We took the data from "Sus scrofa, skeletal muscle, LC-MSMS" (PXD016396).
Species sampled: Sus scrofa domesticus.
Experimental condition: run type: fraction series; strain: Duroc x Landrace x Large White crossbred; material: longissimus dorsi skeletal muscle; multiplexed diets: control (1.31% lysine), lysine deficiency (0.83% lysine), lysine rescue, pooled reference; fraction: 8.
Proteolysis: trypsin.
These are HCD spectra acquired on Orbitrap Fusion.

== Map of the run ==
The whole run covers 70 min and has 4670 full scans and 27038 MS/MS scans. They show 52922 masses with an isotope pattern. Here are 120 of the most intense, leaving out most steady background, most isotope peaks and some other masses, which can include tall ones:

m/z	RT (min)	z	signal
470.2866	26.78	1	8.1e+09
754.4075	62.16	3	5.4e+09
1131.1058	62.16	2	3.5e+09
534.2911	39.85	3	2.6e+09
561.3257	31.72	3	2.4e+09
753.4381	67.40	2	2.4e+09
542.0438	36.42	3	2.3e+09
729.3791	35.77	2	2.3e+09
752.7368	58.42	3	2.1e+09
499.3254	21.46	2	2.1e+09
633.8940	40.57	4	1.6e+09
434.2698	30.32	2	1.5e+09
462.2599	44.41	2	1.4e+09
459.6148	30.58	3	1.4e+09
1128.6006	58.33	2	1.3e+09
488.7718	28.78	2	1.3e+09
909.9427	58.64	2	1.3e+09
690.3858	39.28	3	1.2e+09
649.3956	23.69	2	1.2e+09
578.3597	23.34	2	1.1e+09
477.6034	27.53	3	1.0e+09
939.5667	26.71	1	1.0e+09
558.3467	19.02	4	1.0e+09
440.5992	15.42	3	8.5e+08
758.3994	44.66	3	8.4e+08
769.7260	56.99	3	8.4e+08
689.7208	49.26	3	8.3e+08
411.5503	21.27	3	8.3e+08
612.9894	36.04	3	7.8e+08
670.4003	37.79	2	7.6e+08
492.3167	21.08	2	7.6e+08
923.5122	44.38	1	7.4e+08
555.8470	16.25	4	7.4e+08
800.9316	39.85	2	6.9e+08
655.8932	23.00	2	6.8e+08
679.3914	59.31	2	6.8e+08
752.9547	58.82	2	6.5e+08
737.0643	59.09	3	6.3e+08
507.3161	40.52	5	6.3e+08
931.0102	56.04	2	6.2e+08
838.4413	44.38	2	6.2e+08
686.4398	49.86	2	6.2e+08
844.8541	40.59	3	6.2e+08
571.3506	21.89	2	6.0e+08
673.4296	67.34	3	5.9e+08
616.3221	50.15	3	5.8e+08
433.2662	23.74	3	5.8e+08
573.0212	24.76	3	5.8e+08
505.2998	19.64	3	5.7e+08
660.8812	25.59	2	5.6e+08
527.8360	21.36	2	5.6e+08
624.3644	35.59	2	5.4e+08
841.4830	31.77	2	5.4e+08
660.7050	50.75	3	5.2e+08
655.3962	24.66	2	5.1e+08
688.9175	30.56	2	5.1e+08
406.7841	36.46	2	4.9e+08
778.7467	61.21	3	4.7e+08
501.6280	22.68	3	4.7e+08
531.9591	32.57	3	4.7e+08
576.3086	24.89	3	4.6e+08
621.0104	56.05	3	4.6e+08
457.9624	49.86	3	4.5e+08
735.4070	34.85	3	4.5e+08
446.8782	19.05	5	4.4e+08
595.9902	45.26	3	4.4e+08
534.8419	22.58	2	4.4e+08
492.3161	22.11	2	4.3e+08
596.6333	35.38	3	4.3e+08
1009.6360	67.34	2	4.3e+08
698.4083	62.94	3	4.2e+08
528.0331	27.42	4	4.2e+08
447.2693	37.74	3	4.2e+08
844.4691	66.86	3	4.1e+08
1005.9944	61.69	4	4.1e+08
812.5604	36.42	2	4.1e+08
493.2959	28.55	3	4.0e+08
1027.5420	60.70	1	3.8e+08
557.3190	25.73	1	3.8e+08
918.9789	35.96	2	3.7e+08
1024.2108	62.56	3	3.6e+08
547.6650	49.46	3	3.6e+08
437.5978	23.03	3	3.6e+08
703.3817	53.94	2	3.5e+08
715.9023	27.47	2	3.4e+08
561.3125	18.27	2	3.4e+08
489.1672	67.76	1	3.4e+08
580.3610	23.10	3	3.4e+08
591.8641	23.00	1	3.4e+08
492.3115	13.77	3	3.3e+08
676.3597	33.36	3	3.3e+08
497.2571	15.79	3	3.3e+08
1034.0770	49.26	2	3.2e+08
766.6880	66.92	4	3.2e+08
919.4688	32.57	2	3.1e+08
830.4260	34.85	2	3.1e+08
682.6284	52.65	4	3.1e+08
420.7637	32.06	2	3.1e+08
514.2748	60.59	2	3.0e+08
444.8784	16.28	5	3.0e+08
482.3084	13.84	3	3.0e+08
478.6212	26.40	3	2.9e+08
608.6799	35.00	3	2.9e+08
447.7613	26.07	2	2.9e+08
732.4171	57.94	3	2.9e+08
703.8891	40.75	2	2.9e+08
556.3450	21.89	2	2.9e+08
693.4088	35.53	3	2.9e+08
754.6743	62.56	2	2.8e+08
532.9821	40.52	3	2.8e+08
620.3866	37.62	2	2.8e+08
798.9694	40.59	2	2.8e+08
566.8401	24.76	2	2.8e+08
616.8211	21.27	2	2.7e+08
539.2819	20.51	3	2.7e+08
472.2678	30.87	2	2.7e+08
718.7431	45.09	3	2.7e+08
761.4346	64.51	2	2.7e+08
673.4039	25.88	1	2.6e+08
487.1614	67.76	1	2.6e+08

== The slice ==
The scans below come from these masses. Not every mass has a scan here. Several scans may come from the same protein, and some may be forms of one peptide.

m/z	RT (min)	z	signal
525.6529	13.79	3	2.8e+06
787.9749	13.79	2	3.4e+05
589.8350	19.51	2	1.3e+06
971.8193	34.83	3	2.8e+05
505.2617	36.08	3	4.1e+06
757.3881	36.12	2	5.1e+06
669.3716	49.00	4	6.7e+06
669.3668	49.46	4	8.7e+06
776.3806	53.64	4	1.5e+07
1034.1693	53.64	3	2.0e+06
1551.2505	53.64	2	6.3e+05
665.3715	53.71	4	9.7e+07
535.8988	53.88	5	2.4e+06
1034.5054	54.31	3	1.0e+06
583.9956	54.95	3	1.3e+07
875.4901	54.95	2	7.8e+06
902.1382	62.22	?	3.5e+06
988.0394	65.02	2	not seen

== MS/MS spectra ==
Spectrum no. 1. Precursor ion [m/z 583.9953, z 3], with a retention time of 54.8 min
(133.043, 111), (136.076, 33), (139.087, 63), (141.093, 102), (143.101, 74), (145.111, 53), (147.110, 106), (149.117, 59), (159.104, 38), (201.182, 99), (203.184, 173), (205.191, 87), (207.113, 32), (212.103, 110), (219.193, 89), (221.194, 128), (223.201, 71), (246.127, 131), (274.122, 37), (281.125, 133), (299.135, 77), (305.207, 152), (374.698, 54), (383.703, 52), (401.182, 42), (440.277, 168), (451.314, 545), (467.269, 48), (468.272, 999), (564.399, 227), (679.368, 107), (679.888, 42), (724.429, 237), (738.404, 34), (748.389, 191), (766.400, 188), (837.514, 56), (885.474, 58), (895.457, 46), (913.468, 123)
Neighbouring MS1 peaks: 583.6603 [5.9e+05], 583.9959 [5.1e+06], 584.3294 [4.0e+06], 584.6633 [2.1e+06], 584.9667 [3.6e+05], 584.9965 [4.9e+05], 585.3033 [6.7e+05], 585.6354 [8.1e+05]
Matched peaks: 451.314 (y1 +K[iTRAQ8plex]), 564.399 (y2 +L), 724.429 (y3 +C[Carbamidomethyl]), 837.514 (y4 +I), 468.272 (b1 +[iTRAQ8plex]-Y), 679.368 (b3 +PN), 766.400 (b4 +S), 913.468 (b5 +F), 748.389 (b4-H2O), 895.457 (b5-H2O), 440.277 (a1), 738.404 (a4), 885.474 (a5), 212.103 (int. PN), 246.127 (int. IC[Carbamidomethyl]-CO), 274.122 (int. IC[Carbamidomethyl]), 281.125 (int. PNS-H2O), 299.135 (int. PNS), 133.043 (imm C(cam)), 136.076 (imm Y)
Top hit: [iTRAQ8plex]-YPNSFIC[Carbamidomethyl]LK[iTRAQ8plex] [0.99]

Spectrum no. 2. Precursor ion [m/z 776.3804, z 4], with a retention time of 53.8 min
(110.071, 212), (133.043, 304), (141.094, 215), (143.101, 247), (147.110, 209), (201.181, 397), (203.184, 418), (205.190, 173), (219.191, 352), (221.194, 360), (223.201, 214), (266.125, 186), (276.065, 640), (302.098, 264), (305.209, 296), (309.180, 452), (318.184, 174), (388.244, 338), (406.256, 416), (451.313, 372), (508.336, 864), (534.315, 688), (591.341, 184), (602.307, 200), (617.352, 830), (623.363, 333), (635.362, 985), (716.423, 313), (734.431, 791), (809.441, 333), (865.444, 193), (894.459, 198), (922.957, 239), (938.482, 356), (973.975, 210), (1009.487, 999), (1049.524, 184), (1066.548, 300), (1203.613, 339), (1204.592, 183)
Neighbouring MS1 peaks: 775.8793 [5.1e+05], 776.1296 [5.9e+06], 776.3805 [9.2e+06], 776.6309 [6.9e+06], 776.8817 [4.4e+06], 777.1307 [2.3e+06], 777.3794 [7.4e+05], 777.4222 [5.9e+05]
Matched peaks: 451.313 (y1 +K[iTRAQ8plex]), 508.336 (y2 +G), 623.363 (y3 +D), 809.441 (y4 +W), 938.482 (y5 +E), 1066.548 (y6 +Q), 1203.613 (y7 +H), 602.307 (y7++), 865.444 (y12++), 922.957 (y13++ +N[Deamidated]), 406.256 (b1 +[iTRAQ8plex]-T), 534.315 (b2 +Q), 635.362 (b3 +T), 734.431 (b4 +V), 894.459 (b5 +C[Carbamidomethyl]), 1009.487 (b6 +D), 1049.524 (y6-NH3), 617.352 (b3-H2O), 716.423 (b4-H2O), 266.125 (int. QH), 276.065 (int. C[Carbamidomethyl]D), 302.098 (int. N[Deamidated]GE), 110.071 (imm H), 133.043 (imm C(cam)), 305.209 (tag ion)
Top hit: [iTRAQ8plex]-TQTVC[Carbamidomethyl]DFTN[Deamidated]GELVQHQEWDGK[iTRAQ8plex] via the M+1 peak [0.85]

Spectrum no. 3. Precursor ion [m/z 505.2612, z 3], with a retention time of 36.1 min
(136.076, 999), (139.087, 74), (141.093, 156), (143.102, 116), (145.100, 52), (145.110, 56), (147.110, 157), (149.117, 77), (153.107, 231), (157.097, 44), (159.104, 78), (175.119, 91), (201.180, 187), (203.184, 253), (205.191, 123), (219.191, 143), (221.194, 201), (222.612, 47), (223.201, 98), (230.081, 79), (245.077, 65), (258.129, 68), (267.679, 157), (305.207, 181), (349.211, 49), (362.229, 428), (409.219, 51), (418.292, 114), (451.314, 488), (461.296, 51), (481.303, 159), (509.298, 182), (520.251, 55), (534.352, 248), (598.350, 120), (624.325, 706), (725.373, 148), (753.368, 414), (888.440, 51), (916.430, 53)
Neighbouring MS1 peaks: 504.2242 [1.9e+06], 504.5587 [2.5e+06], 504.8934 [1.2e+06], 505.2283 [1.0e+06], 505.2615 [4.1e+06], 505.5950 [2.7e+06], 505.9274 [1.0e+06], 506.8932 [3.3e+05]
Matched peaks: 451.314 (y1 +K[iTRAQ8plex]), 598.350 (y2 +M[Oxidation]), 362.229 (b1 +[iTRAQ8plex]-G), 509.298 (b2 +F), 624.325 (b3 +D), 753.368 (b4 +E), 916.430 (b5 +Y), 534.352 (y2-CH4SO), 481.303 (a2), 725.373 (a4), 888.440 (a5), 245.077 (int. DE), 136.076 (imm Y)
Top hit: [iTRAQ8plex]-GFDEYM[Oxidation]K[iTRAQ8plex] [0.99]

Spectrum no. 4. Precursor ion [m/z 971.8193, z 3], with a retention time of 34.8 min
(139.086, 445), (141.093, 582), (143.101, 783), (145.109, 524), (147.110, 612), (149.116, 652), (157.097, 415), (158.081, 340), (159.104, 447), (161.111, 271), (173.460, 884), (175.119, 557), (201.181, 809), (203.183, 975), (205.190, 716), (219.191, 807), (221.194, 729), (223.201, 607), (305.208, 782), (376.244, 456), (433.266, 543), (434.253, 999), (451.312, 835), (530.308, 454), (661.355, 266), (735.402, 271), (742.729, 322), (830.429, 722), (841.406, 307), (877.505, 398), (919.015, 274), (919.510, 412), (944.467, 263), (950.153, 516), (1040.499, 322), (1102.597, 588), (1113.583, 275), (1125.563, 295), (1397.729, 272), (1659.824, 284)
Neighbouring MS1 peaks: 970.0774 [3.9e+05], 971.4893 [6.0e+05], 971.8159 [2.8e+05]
Matched peaks: 175.119 (y1 +R), 530.308 (y5), 877.505 (y8 +PHI), 433.266 (b1 +[iTRAQ8plex]-Q)
Top hit: [iTRAQ8plex]-QM[Oxidation]EK[iTRAQ8plex]DETVSDC[Carbamidomethyl]SPHIANIGR via the M+2 peak [0.60]

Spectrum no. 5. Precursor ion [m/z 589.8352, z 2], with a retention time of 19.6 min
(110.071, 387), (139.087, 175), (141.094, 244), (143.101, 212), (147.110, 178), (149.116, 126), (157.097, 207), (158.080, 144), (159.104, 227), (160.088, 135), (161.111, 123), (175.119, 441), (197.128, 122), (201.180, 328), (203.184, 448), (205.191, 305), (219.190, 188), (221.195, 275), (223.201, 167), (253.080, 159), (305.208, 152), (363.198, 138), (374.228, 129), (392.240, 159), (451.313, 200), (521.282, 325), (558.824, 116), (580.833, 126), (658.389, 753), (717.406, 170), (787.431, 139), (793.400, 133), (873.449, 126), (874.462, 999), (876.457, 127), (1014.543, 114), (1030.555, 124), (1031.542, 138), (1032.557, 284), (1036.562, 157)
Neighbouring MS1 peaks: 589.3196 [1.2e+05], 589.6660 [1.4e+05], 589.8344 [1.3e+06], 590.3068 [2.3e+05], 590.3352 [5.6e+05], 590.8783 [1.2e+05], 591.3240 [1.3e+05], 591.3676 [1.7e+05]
Matched peaks: 175.119 (y1 +R), 363.198 (y3 +ST), 658.389 (y6 +PVV), 787.431 (y7 +E), 392.240 (b1 +[iTRAQ8plex]-S), 521.282 (b2 +E), 717.406 (b4 +PV), 580.833 (parent-H2O++)
Top hit: [iTRAQ8plex]-SEPVVSTR [0.99]

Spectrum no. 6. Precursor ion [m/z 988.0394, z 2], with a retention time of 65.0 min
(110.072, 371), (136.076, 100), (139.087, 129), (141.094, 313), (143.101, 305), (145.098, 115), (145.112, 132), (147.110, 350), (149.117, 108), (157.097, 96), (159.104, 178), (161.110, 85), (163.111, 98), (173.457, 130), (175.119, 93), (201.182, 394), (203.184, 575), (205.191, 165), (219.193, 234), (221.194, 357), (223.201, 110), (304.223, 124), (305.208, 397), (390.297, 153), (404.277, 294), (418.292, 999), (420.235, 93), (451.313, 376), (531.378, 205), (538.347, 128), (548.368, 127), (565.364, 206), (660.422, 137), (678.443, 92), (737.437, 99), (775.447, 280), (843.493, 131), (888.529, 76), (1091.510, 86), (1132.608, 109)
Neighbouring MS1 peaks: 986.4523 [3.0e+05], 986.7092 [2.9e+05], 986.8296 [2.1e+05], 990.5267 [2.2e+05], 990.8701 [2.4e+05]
Matched peaks: 451.313 (y1 +K[iTRAQ8plex]), 538.347 (y2 +S), 843.493 (y5 +GTF), 418.292 (b1 +[iTRAQ8plex]-L), 531.378 (b2 +I), 660.422 (b3 +E), 775.447 (b4 +D), 888.529 (b5 +I), 1132.608 (b7 +ED), 390.297 (a1)
Top hit: [iTRAQ8plex]-LIEDIEDGTFSK[iTRAQ8plex] [0.99]

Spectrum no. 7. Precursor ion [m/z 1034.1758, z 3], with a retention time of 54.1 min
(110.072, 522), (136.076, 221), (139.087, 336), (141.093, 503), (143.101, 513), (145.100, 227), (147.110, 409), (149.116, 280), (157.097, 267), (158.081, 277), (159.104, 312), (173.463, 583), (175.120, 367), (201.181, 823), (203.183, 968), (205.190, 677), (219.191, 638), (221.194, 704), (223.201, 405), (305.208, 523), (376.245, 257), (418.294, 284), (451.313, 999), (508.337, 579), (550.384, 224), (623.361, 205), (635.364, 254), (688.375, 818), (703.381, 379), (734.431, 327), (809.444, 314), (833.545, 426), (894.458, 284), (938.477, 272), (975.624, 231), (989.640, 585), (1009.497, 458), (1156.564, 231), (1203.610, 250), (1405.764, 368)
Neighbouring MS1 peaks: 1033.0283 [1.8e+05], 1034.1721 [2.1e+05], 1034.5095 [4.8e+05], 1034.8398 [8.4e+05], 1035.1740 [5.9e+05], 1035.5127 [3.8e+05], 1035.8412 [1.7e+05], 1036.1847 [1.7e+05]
Matched peaks: 451.313 (y1 +K[iTRAQ8plex]), 508.337 (y2 +G), 623.361 (y3 +D), 809.444 (y4 +W), 938.477 (y5 +E), 1203.610 (y7 +HQ), 635.364 (b3 +[iTRAQ8plex]-TQT), 734.431 (b4 +V), 894.458 (b5 +C[Carbamidomethyl]), 1009.497 (b6 +D), 1156.564 (b7 +F), 110.072 (imm H), 305.208 (tag ion)
Top hit: [iTRAQ8plex]-TQTVC[Carbamidomethyl]DFTNGELVQHQEWDGK[iTRAQ8plex] [0.99]

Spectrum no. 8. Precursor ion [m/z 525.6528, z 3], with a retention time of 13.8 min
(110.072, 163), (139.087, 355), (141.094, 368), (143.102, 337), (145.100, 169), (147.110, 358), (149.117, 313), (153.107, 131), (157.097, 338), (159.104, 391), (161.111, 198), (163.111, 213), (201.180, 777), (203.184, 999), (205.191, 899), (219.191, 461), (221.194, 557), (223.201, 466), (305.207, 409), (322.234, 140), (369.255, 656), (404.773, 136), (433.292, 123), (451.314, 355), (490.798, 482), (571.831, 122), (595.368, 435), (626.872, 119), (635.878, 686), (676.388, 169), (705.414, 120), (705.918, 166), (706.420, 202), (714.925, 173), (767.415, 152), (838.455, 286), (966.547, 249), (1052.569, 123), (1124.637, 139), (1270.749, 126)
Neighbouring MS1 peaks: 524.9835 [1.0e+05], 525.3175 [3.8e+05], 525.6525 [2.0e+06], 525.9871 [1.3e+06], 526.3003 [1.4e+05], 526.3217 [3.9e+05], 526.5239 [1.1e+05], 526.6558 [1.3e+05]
Matched peaks: 451.314 (y1 +K[iTRAQ8plex]), 595.368 (y3 +GS), 767.415 (y5 +GD), 838.455 (y6 +A), 369.255 (b1++ +[iTRAQ8plex]-K[iTRAQ8plex]), 404.773 (b2++ +A), 433.292 (b3++ +G), 490.798 (b4++ +D), 1124.637 (b6 +GS), 305.207 (tag ion)
Top hit: [iTRAQ8plex]-K[iTRAQ8plex]AGDGSK[iTRAQ8plex] [0.99]

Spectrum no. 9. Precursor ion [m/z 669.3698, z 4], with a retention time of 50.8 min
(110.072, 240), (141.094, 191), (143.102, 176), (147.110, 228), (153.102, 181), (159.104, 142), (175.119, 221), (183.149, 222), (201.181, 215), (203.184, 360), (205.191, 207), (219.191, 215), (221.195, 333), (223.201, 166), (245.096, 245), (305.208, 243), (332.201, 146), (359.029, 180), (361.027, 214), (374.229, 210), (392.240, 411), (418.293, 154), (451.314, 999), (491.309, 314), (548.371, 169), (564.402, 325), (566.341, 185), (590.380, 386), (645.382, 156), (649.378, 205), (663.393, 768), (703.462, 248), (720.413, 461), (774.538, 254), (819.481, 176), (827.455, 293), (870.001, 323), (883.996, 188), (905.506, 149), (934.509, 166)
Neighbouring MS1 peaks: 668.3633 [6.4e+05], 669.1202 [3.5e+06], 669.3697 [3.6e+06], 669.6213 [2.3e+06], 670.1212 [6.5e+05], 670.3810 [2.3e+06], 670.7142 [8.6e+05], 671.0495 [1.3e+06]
Matched peaks: 451.314 (y1 +K[iTRAQ8plex]), 566.341 (y2 +D), 663.393 (y3 +P), 332.201 (y3++), 392.240 (b1 +[iTRAQ8plex]-S), 491.309 (b2 +V), 590.380 (b3 +V), 703.462 (b4 +L), 827.455 (b13++), 883.996 (b14++ +I), 645.382 (y3-H2O), 245.096 (int. PM[Oxidation]), 110.072 (imm H)
Top hit: [iTRAQ8plex]-SVVLMSHLGRPDGIPM[Oxidation]PDK[iTRAQ8plex] via the M+1 peak [0.70]; [iTRAQ8plex]-SVVLMSHLGRPDGIP[Oxidation]MPDK[iTRAQ8plex] via the M+1 peak [0.25]
These differ only in where the modification sits.

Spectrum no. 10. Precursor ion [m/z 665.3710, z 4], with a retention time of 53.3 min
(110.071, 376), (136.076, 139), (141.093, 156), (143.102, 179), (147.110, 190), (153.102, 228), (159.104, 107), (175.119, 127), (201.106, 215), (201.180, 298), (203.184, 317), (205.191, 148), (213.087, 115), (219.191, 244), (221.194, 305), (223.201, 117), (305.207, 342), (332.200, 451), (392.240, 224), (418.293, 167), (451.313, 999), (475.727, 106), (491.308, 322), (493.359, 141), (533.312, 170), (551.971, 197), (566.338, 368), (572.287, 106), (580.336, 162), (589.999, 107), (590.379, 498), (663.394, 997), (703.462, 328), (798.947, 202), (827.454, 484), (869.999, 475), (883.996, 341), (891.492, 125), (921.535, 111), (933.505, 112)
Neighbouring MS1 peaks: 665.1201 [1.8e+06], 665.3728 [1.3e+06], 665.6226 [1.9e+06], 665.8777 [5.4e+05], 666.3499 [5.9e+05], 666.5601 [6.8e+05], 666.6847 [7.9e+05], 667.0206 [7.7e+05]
Matched peaks: 451.313 (y1 +K[iTRAQ8plex]), 566.338 (y2 +D), 663.394 (y3 +P), 332.200 (y3++), 891.492 (y5 +PM), 392.240 (b1 +[iTRAQ8plex]-S), 491.308 (b2 +V), 590.379 (b3 +V), 703.462 (b4 +L), 921.535 (b6 +MS), 798.947 (b12++), 827.454 (b13++ +G), 551.971 (b13+++), 883.996 (b14++ +I), 213.087 (int. PD), 110.071 (imm H)
Top hit: [iTRAQ8plex]-SVVLMSHLGRPDGIPMPDK[iTRAQ8plex] via the M+1 peak [0.99]

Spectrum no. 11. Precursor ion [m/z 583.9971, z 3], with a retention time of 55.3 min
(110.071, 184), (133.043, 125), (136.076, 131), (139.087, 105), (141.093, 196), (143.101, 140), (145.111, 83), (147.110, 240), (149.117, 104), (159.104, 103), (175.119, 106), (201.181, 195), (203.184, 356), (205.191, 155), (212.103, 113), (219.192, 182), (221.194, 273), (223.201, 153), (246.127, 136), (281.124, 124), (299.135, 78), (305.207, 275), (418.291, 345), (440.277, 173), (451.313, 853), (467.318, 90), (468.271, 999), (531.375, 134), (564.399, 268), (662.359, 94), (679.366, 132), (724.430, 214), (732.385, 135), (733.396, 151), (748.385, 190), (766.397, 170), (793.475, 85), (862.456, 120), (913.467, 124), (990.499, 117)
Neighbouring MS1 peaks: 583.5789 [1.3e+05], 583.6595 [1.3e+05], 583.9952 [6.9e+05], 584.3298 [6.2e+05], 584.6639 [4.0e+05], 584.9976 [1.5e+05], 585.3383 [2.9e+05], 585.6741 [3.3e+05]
The same precursor as scan 1. Recurring here: that scan's b1, b3, b4, b5, y1, y2 and y3.
Matched peaks: 451.313 (y1 +K[iTRAQ8plex]), 564.399 (y2 +L), 724.430 (y3 +C[Carbamidomethyl]), 468.271 (b1 +[iTRAQ8plex]-Y), 679.366 (b3 +PN), 766.397 (b4 +S), 913.467 (b5 +F), 748.385 (b4-H2O), 440.277 (a1), 212.103 (int. PN), 133.043 (imm C(cam)), 136.076 (imm Y), 305.207 (tag ion)
Top hit: [iTRAQ8plex]-YPNSFIC[Carbamidomethyl]LK[iTRAQ8plex] [0.99]

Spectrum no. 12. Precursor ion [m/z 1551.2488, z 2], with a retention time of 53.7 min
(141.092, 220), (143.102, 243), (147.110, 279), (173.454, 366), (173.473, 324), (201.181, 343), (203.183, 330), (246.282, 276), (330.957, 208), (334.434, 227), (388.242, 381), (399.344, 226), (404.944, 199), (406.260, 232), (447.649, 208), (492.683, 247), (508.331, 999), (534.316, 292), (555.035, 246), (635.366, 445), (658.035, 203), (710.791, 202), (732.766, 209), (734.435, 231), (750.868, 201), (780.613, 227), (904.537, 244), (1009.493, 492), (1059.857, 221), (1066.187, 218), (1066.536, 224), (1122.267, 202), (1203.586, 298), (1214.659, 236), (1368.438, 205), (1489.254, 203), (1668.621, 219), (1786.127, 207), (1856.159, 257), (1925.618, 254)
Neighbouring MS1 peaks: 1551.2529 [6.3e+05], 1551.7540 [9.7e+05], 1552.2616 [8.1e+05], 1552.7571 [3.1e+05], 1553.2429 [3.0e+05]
Against scan 7, the neutral mass is about 0.98 Da heavier. Shared peaks include that scan's b3, b4, b6, y2 and y7.
Matched peaks: 508.331 (y2 +GK[iTRAQ8plex]), 1066.536 (y6), 1203.586 (y7 +H), 406.260 (b1 +[iTRAQ8plex]-T), 534.316 (b2 +Q), 635.366 (b3 +T), 734.435 (b4 +V), 1009.493 (b6 +C[Carbamidomethyl]D)
Top hit: [iTRAQ8plex]-TQTVC[Carbamidomethyl]DFTN[Deamidated]GELVQHQEWDGK[iTRAQ8plex] [0.70]; [iTRAQ8plex]-TQTVC[Carbamidomethyl]DFTNGELVQ[Deamidated]HQEWDGK[iTRAQ8plex] [0.10]; [iTRAQ8plex]-TQTVC[Carbamidomethyl]DFTNGELVQHQEWDGK[iTRAQ8plex] via the M+1 peak [0.10]
Either deamidation, or the instrument picked a heavier isotope.

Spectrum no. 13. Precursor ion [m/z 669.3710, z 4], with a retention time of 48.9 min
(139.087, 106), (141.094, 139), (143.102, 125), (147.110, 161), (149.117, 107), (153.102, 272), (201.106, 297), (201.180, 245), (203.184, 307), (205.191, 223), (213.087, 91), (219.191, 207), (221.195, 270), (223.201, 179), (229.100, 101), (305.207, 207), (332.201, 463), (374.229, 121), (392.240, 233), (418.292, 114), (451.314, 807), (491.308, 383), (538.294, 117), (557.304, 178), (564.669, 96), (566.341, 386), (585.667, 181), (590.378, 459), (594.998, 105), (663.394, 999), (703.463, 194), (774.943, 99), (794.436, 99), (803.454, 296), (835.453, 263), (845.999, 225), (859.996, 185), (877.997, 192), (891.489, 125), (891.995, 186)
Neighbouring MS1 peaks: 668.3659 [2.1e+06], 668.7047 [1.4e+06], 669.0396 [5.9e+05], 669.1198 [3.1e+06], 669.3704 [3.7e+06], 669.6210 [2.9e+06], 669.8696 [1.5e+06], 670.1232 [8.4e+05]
Matched peaks: 451.314 (y1 +K[iTRAQ8plex]), 566.341 (y2 +D), 663.394 (y3 +P), 332.201 (y3++), 794.436 (y4 +M), 891.489 (y5 +P), 392.240 (b1 +[iTRAQ8plex]-S), 491.308 (b2 +V), 590.378 (b3 +V), 703.463 (b4 +L), 538.294 (b12+++), 835.453 (b13++ +G), 557.304 (b13+++), 891.995 (b14++ +I), 594.998 (b14+++), 201.106 (int. PM-CO), 213.087 (int. PD), 229.100 (int. PM)
Top hit: [iTRAQ8plex]-SVVLM[Oxidation]SHLGRPDGIPMPDK[iTRAQ8plex] via the M+1 peak [0.75]; [iTRAQ8plex]-SVVLMSHLGRP[Oxidation]DGIPMPDK[iTRAQ8plex] via the M+1 peak [0.20]; [iTRAQ8plex]-SVVLMSH[Oxidation]LGRPDGIPMPDK[iTRAQ8plex] via the M+1 peak [0.05]
These differ only in where the modification sits.

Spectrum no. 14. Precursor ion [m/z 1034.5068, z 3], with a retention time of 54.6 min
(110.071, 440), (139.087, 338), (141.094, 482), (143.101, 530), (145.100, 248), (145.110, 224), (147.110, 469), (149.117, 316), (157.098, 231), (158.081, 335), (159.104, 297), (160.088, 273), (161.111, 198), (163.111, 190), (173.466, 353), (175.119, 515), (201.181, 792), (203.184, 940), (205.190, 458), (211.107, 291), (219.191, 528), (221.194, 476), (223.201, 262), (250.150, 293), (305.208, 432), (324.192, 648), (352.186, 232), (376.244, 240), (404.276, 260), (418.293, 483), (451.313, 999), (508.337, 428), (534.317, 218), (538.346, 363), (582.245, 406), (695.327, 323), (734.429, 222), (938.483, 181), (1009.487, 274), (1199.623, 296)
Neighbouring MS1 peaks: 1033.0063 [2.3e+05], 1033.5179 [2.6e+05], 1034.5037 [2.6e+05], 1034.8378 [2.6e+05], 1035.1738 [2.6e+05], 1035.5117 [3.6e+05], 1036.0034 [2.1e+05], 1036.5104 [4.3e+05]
Against scan 7, the neutral mass is about 0.99 Da heavier. The peaks in common include scan 7's b4, b6, y1, y2 and y5.
Matched peaks: 451.313 (y1 +K[iTRAQ8plex]), 508.337 (y2 +G), 938.483 (y5 +EWD), 534.317 (b2 +[iTRAQ8plex]-TQ), 734.429 (b4 +TV), 1009.487 (b6 +C[Carbamidomethyl]D), 110.071 (imm H), 305.208 (tag ion)
Top hit: [iTRAQ8plex]-TQTVC[Carbamidomethyl]DFTN[Deamidated]GELVQHQEWDGK[iTRAQ8plex] [0.55]; [iTRAQ8plex]-TQTVC[Carbamidomethyl]DFTNGELVQHQEWDGK[iTRAQ8plex] via the M+1 peak [0.25]
Either deamidation, or the instrument picked a heavier isotope.

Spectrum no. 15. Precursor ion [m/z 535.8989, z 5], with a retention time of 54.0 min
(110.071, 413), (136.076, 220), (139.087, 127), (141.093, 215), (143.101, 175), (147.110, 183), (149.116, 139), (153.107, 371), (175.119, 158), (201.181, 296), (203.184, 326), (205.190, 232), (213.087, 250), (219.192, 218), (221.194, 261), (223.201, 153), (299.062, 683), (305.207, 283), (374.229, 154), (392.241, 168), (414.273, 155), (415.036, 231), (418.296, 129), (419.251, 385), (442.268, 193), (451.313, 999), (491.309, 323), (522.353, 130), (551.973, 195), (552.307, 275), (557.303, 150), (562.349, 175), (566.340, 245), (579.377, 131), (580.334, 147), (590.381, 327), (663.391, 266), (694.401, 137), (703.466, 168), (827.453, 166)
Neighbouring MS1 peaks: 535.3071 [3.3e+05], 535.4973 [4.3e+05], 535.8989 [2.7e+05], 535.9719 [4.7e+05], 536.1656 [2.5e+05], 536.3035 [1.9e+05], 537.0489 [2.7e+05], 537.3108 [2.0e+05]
Matched peaks: 451.313 (y1 +K[iTRAQ8plex]), 566.340 (y2 +D), 663.391 (y3 +P), 392.241 (b1 +[iTRAQ8plex]-S), 491.309 (b2 +V), 590.381 (b3 +V), 703.466 (b4 +L), 827.453 (b13++), 551.973 (b13+++), 110.071 (imm H), 552.307 (b13+++ 13C)
Top hit: [iTRAQ8plex]-SVVLMSHLGRPDGIPM[Oxidation]PDK[iTRAQ8plex] via the M+2 peak [0.60]; [iTRAQ8plex]-SVVLMSHLGRPDGIP[Oxidation]MPDK[iTRAQ8plex] via the M+2 peak [0.15]; [iTRAQ8plex]-SVVLM[Oxidation]SHLGRPDGIPMPDK[iTRAQ8plex] via the M+2 peak [0.10]
These differ only in where the modification sits.

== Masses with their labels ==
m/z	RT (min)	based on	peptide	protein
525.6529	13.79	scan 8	[iTRAQ8plex]-K[iTRAQ8plex]AGDGSK[iTRAQ8plex]	CAPZB
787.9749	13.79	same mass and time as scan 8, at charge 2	[iTRAQ8plex]-K[iTRAQ8plex]AGDGSK[iTRAQ8plex]	CAPZB
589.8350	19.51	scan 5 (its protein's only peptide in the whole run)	[iTRAQ8plex]-SEPVVSTR	FAM114A2 (rests on one peptide)
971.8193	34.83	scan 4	[iTRAQ8plex]-QM[Oxidation]EK[iTRAQ8plex]DETVSDC[Carbamidomethyl]SPHIANIGR via the M+2 peak (uncertain)	CAPZB, if the peptide is right
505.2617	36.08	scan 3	[iTRAQ8plex]-GFDEYM[Oxidation]K[iTRAQ8plex]	Cytosolic fatty-acid binding proteins domain-containing protein (A0A8D0WWD7)
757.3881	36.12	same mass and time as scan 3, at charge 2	[iTRAQ8plex]-GFDEYM[Oxidation]K[iTRAQ8plex]	Cytosolic fatty-acid binding proteins domain-containing protein (A0A8D0WWD7)
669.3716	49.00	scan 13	[iTRAQ8plex]-SVVLM[Oxidation]SHLGRPDGIPMPDK[iTRAQ8plex] via the M+1 peak (site uncertain)	PGK1
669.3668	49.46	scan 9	[iTRAQ8plex]-SVVLMSHLGRPDGIPM[Oxidation]PDK[iTRAQ8plex] via the M+1 peak (site uncertain)	PGK1
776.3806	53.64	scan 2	[iTRAQ8plex]-TQTVC[Carbamidomethyl]DFTN[Deamidated]GELVQHQEWDGK[iTRAQ8plex] via the M+1 peak	Cytosolic fatty-acid binding proteins domain-containing protein (A0A8D0WWD7)
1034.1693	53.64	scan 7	[iTRAQ8plex]-TQTVC[Carbamidomethyl]DFTNGELVQHQEWDGK[iTRAQ8plex]	Cytosolic fatty-acid binding proteins domain-containing protein (A0A8D0WWD7)
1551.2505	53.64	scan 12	[iTRAQ8plex]-TQTVC[Carbamidomethyl]DFTN[Deamidated]GELVQHQEWDGK[iTRAQ8plex] (uncertain)	Cytosolic fatty-acid binding proteins domain-containing protein (A0A8D0WWD7)
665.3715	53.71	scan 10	[iTRAQ8plex]-SVVLMSHLGRPDGIPMPDK[iTRAQ8plex] via the M+1 peak	PGK1
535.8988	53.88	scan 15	[iTRAQ8plex]-SVVLMSHLGRPDGIPM[Oxidation]PDK[iTRAQ8plex] via the M+2 peak (site uncertain)	PGK1
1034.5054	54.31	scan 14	[iTRAQ8plex]-TQTVC[Carbamidomethyl]DFTN[Deamidated]GELVQHQEWDGK[iTRAQ8plex] (uncertain)	Cytosolic fatty-acid binding proteins domain-containing protein (A0A8D0WWD7)
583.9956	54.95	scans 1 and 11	[iTRAQ8plex]-YPNSFIC[Carbamidomethyl]LK[iTRAQ8plex]	OGN
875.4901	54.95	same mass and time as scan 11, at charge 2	[iTRAQ8plex]-YPNSFIC[Carbamidomethyl]LK[iTRAQ8plex]	OGN
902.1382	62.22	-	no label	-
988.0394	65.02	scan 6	[iTRAQ8plex]-LIEDIEDGTFSK[iTRAQ8plex]	OGN

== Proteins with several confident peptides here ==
- Scans 1, 6 and 11: 2 peptides of Mimecan (OGN, A0A8D0X3E2). These scans cover residues 154-165 and 282-290 of its 298 residues.
- Scans 2, 3, 7, 12 and 14: 2 peptides of Cytosolic fatty-acid binding proteins domain-containing protein (A0A8D0WWD7). These scans cover residues 117-123 and 182-202 of its 235 residues.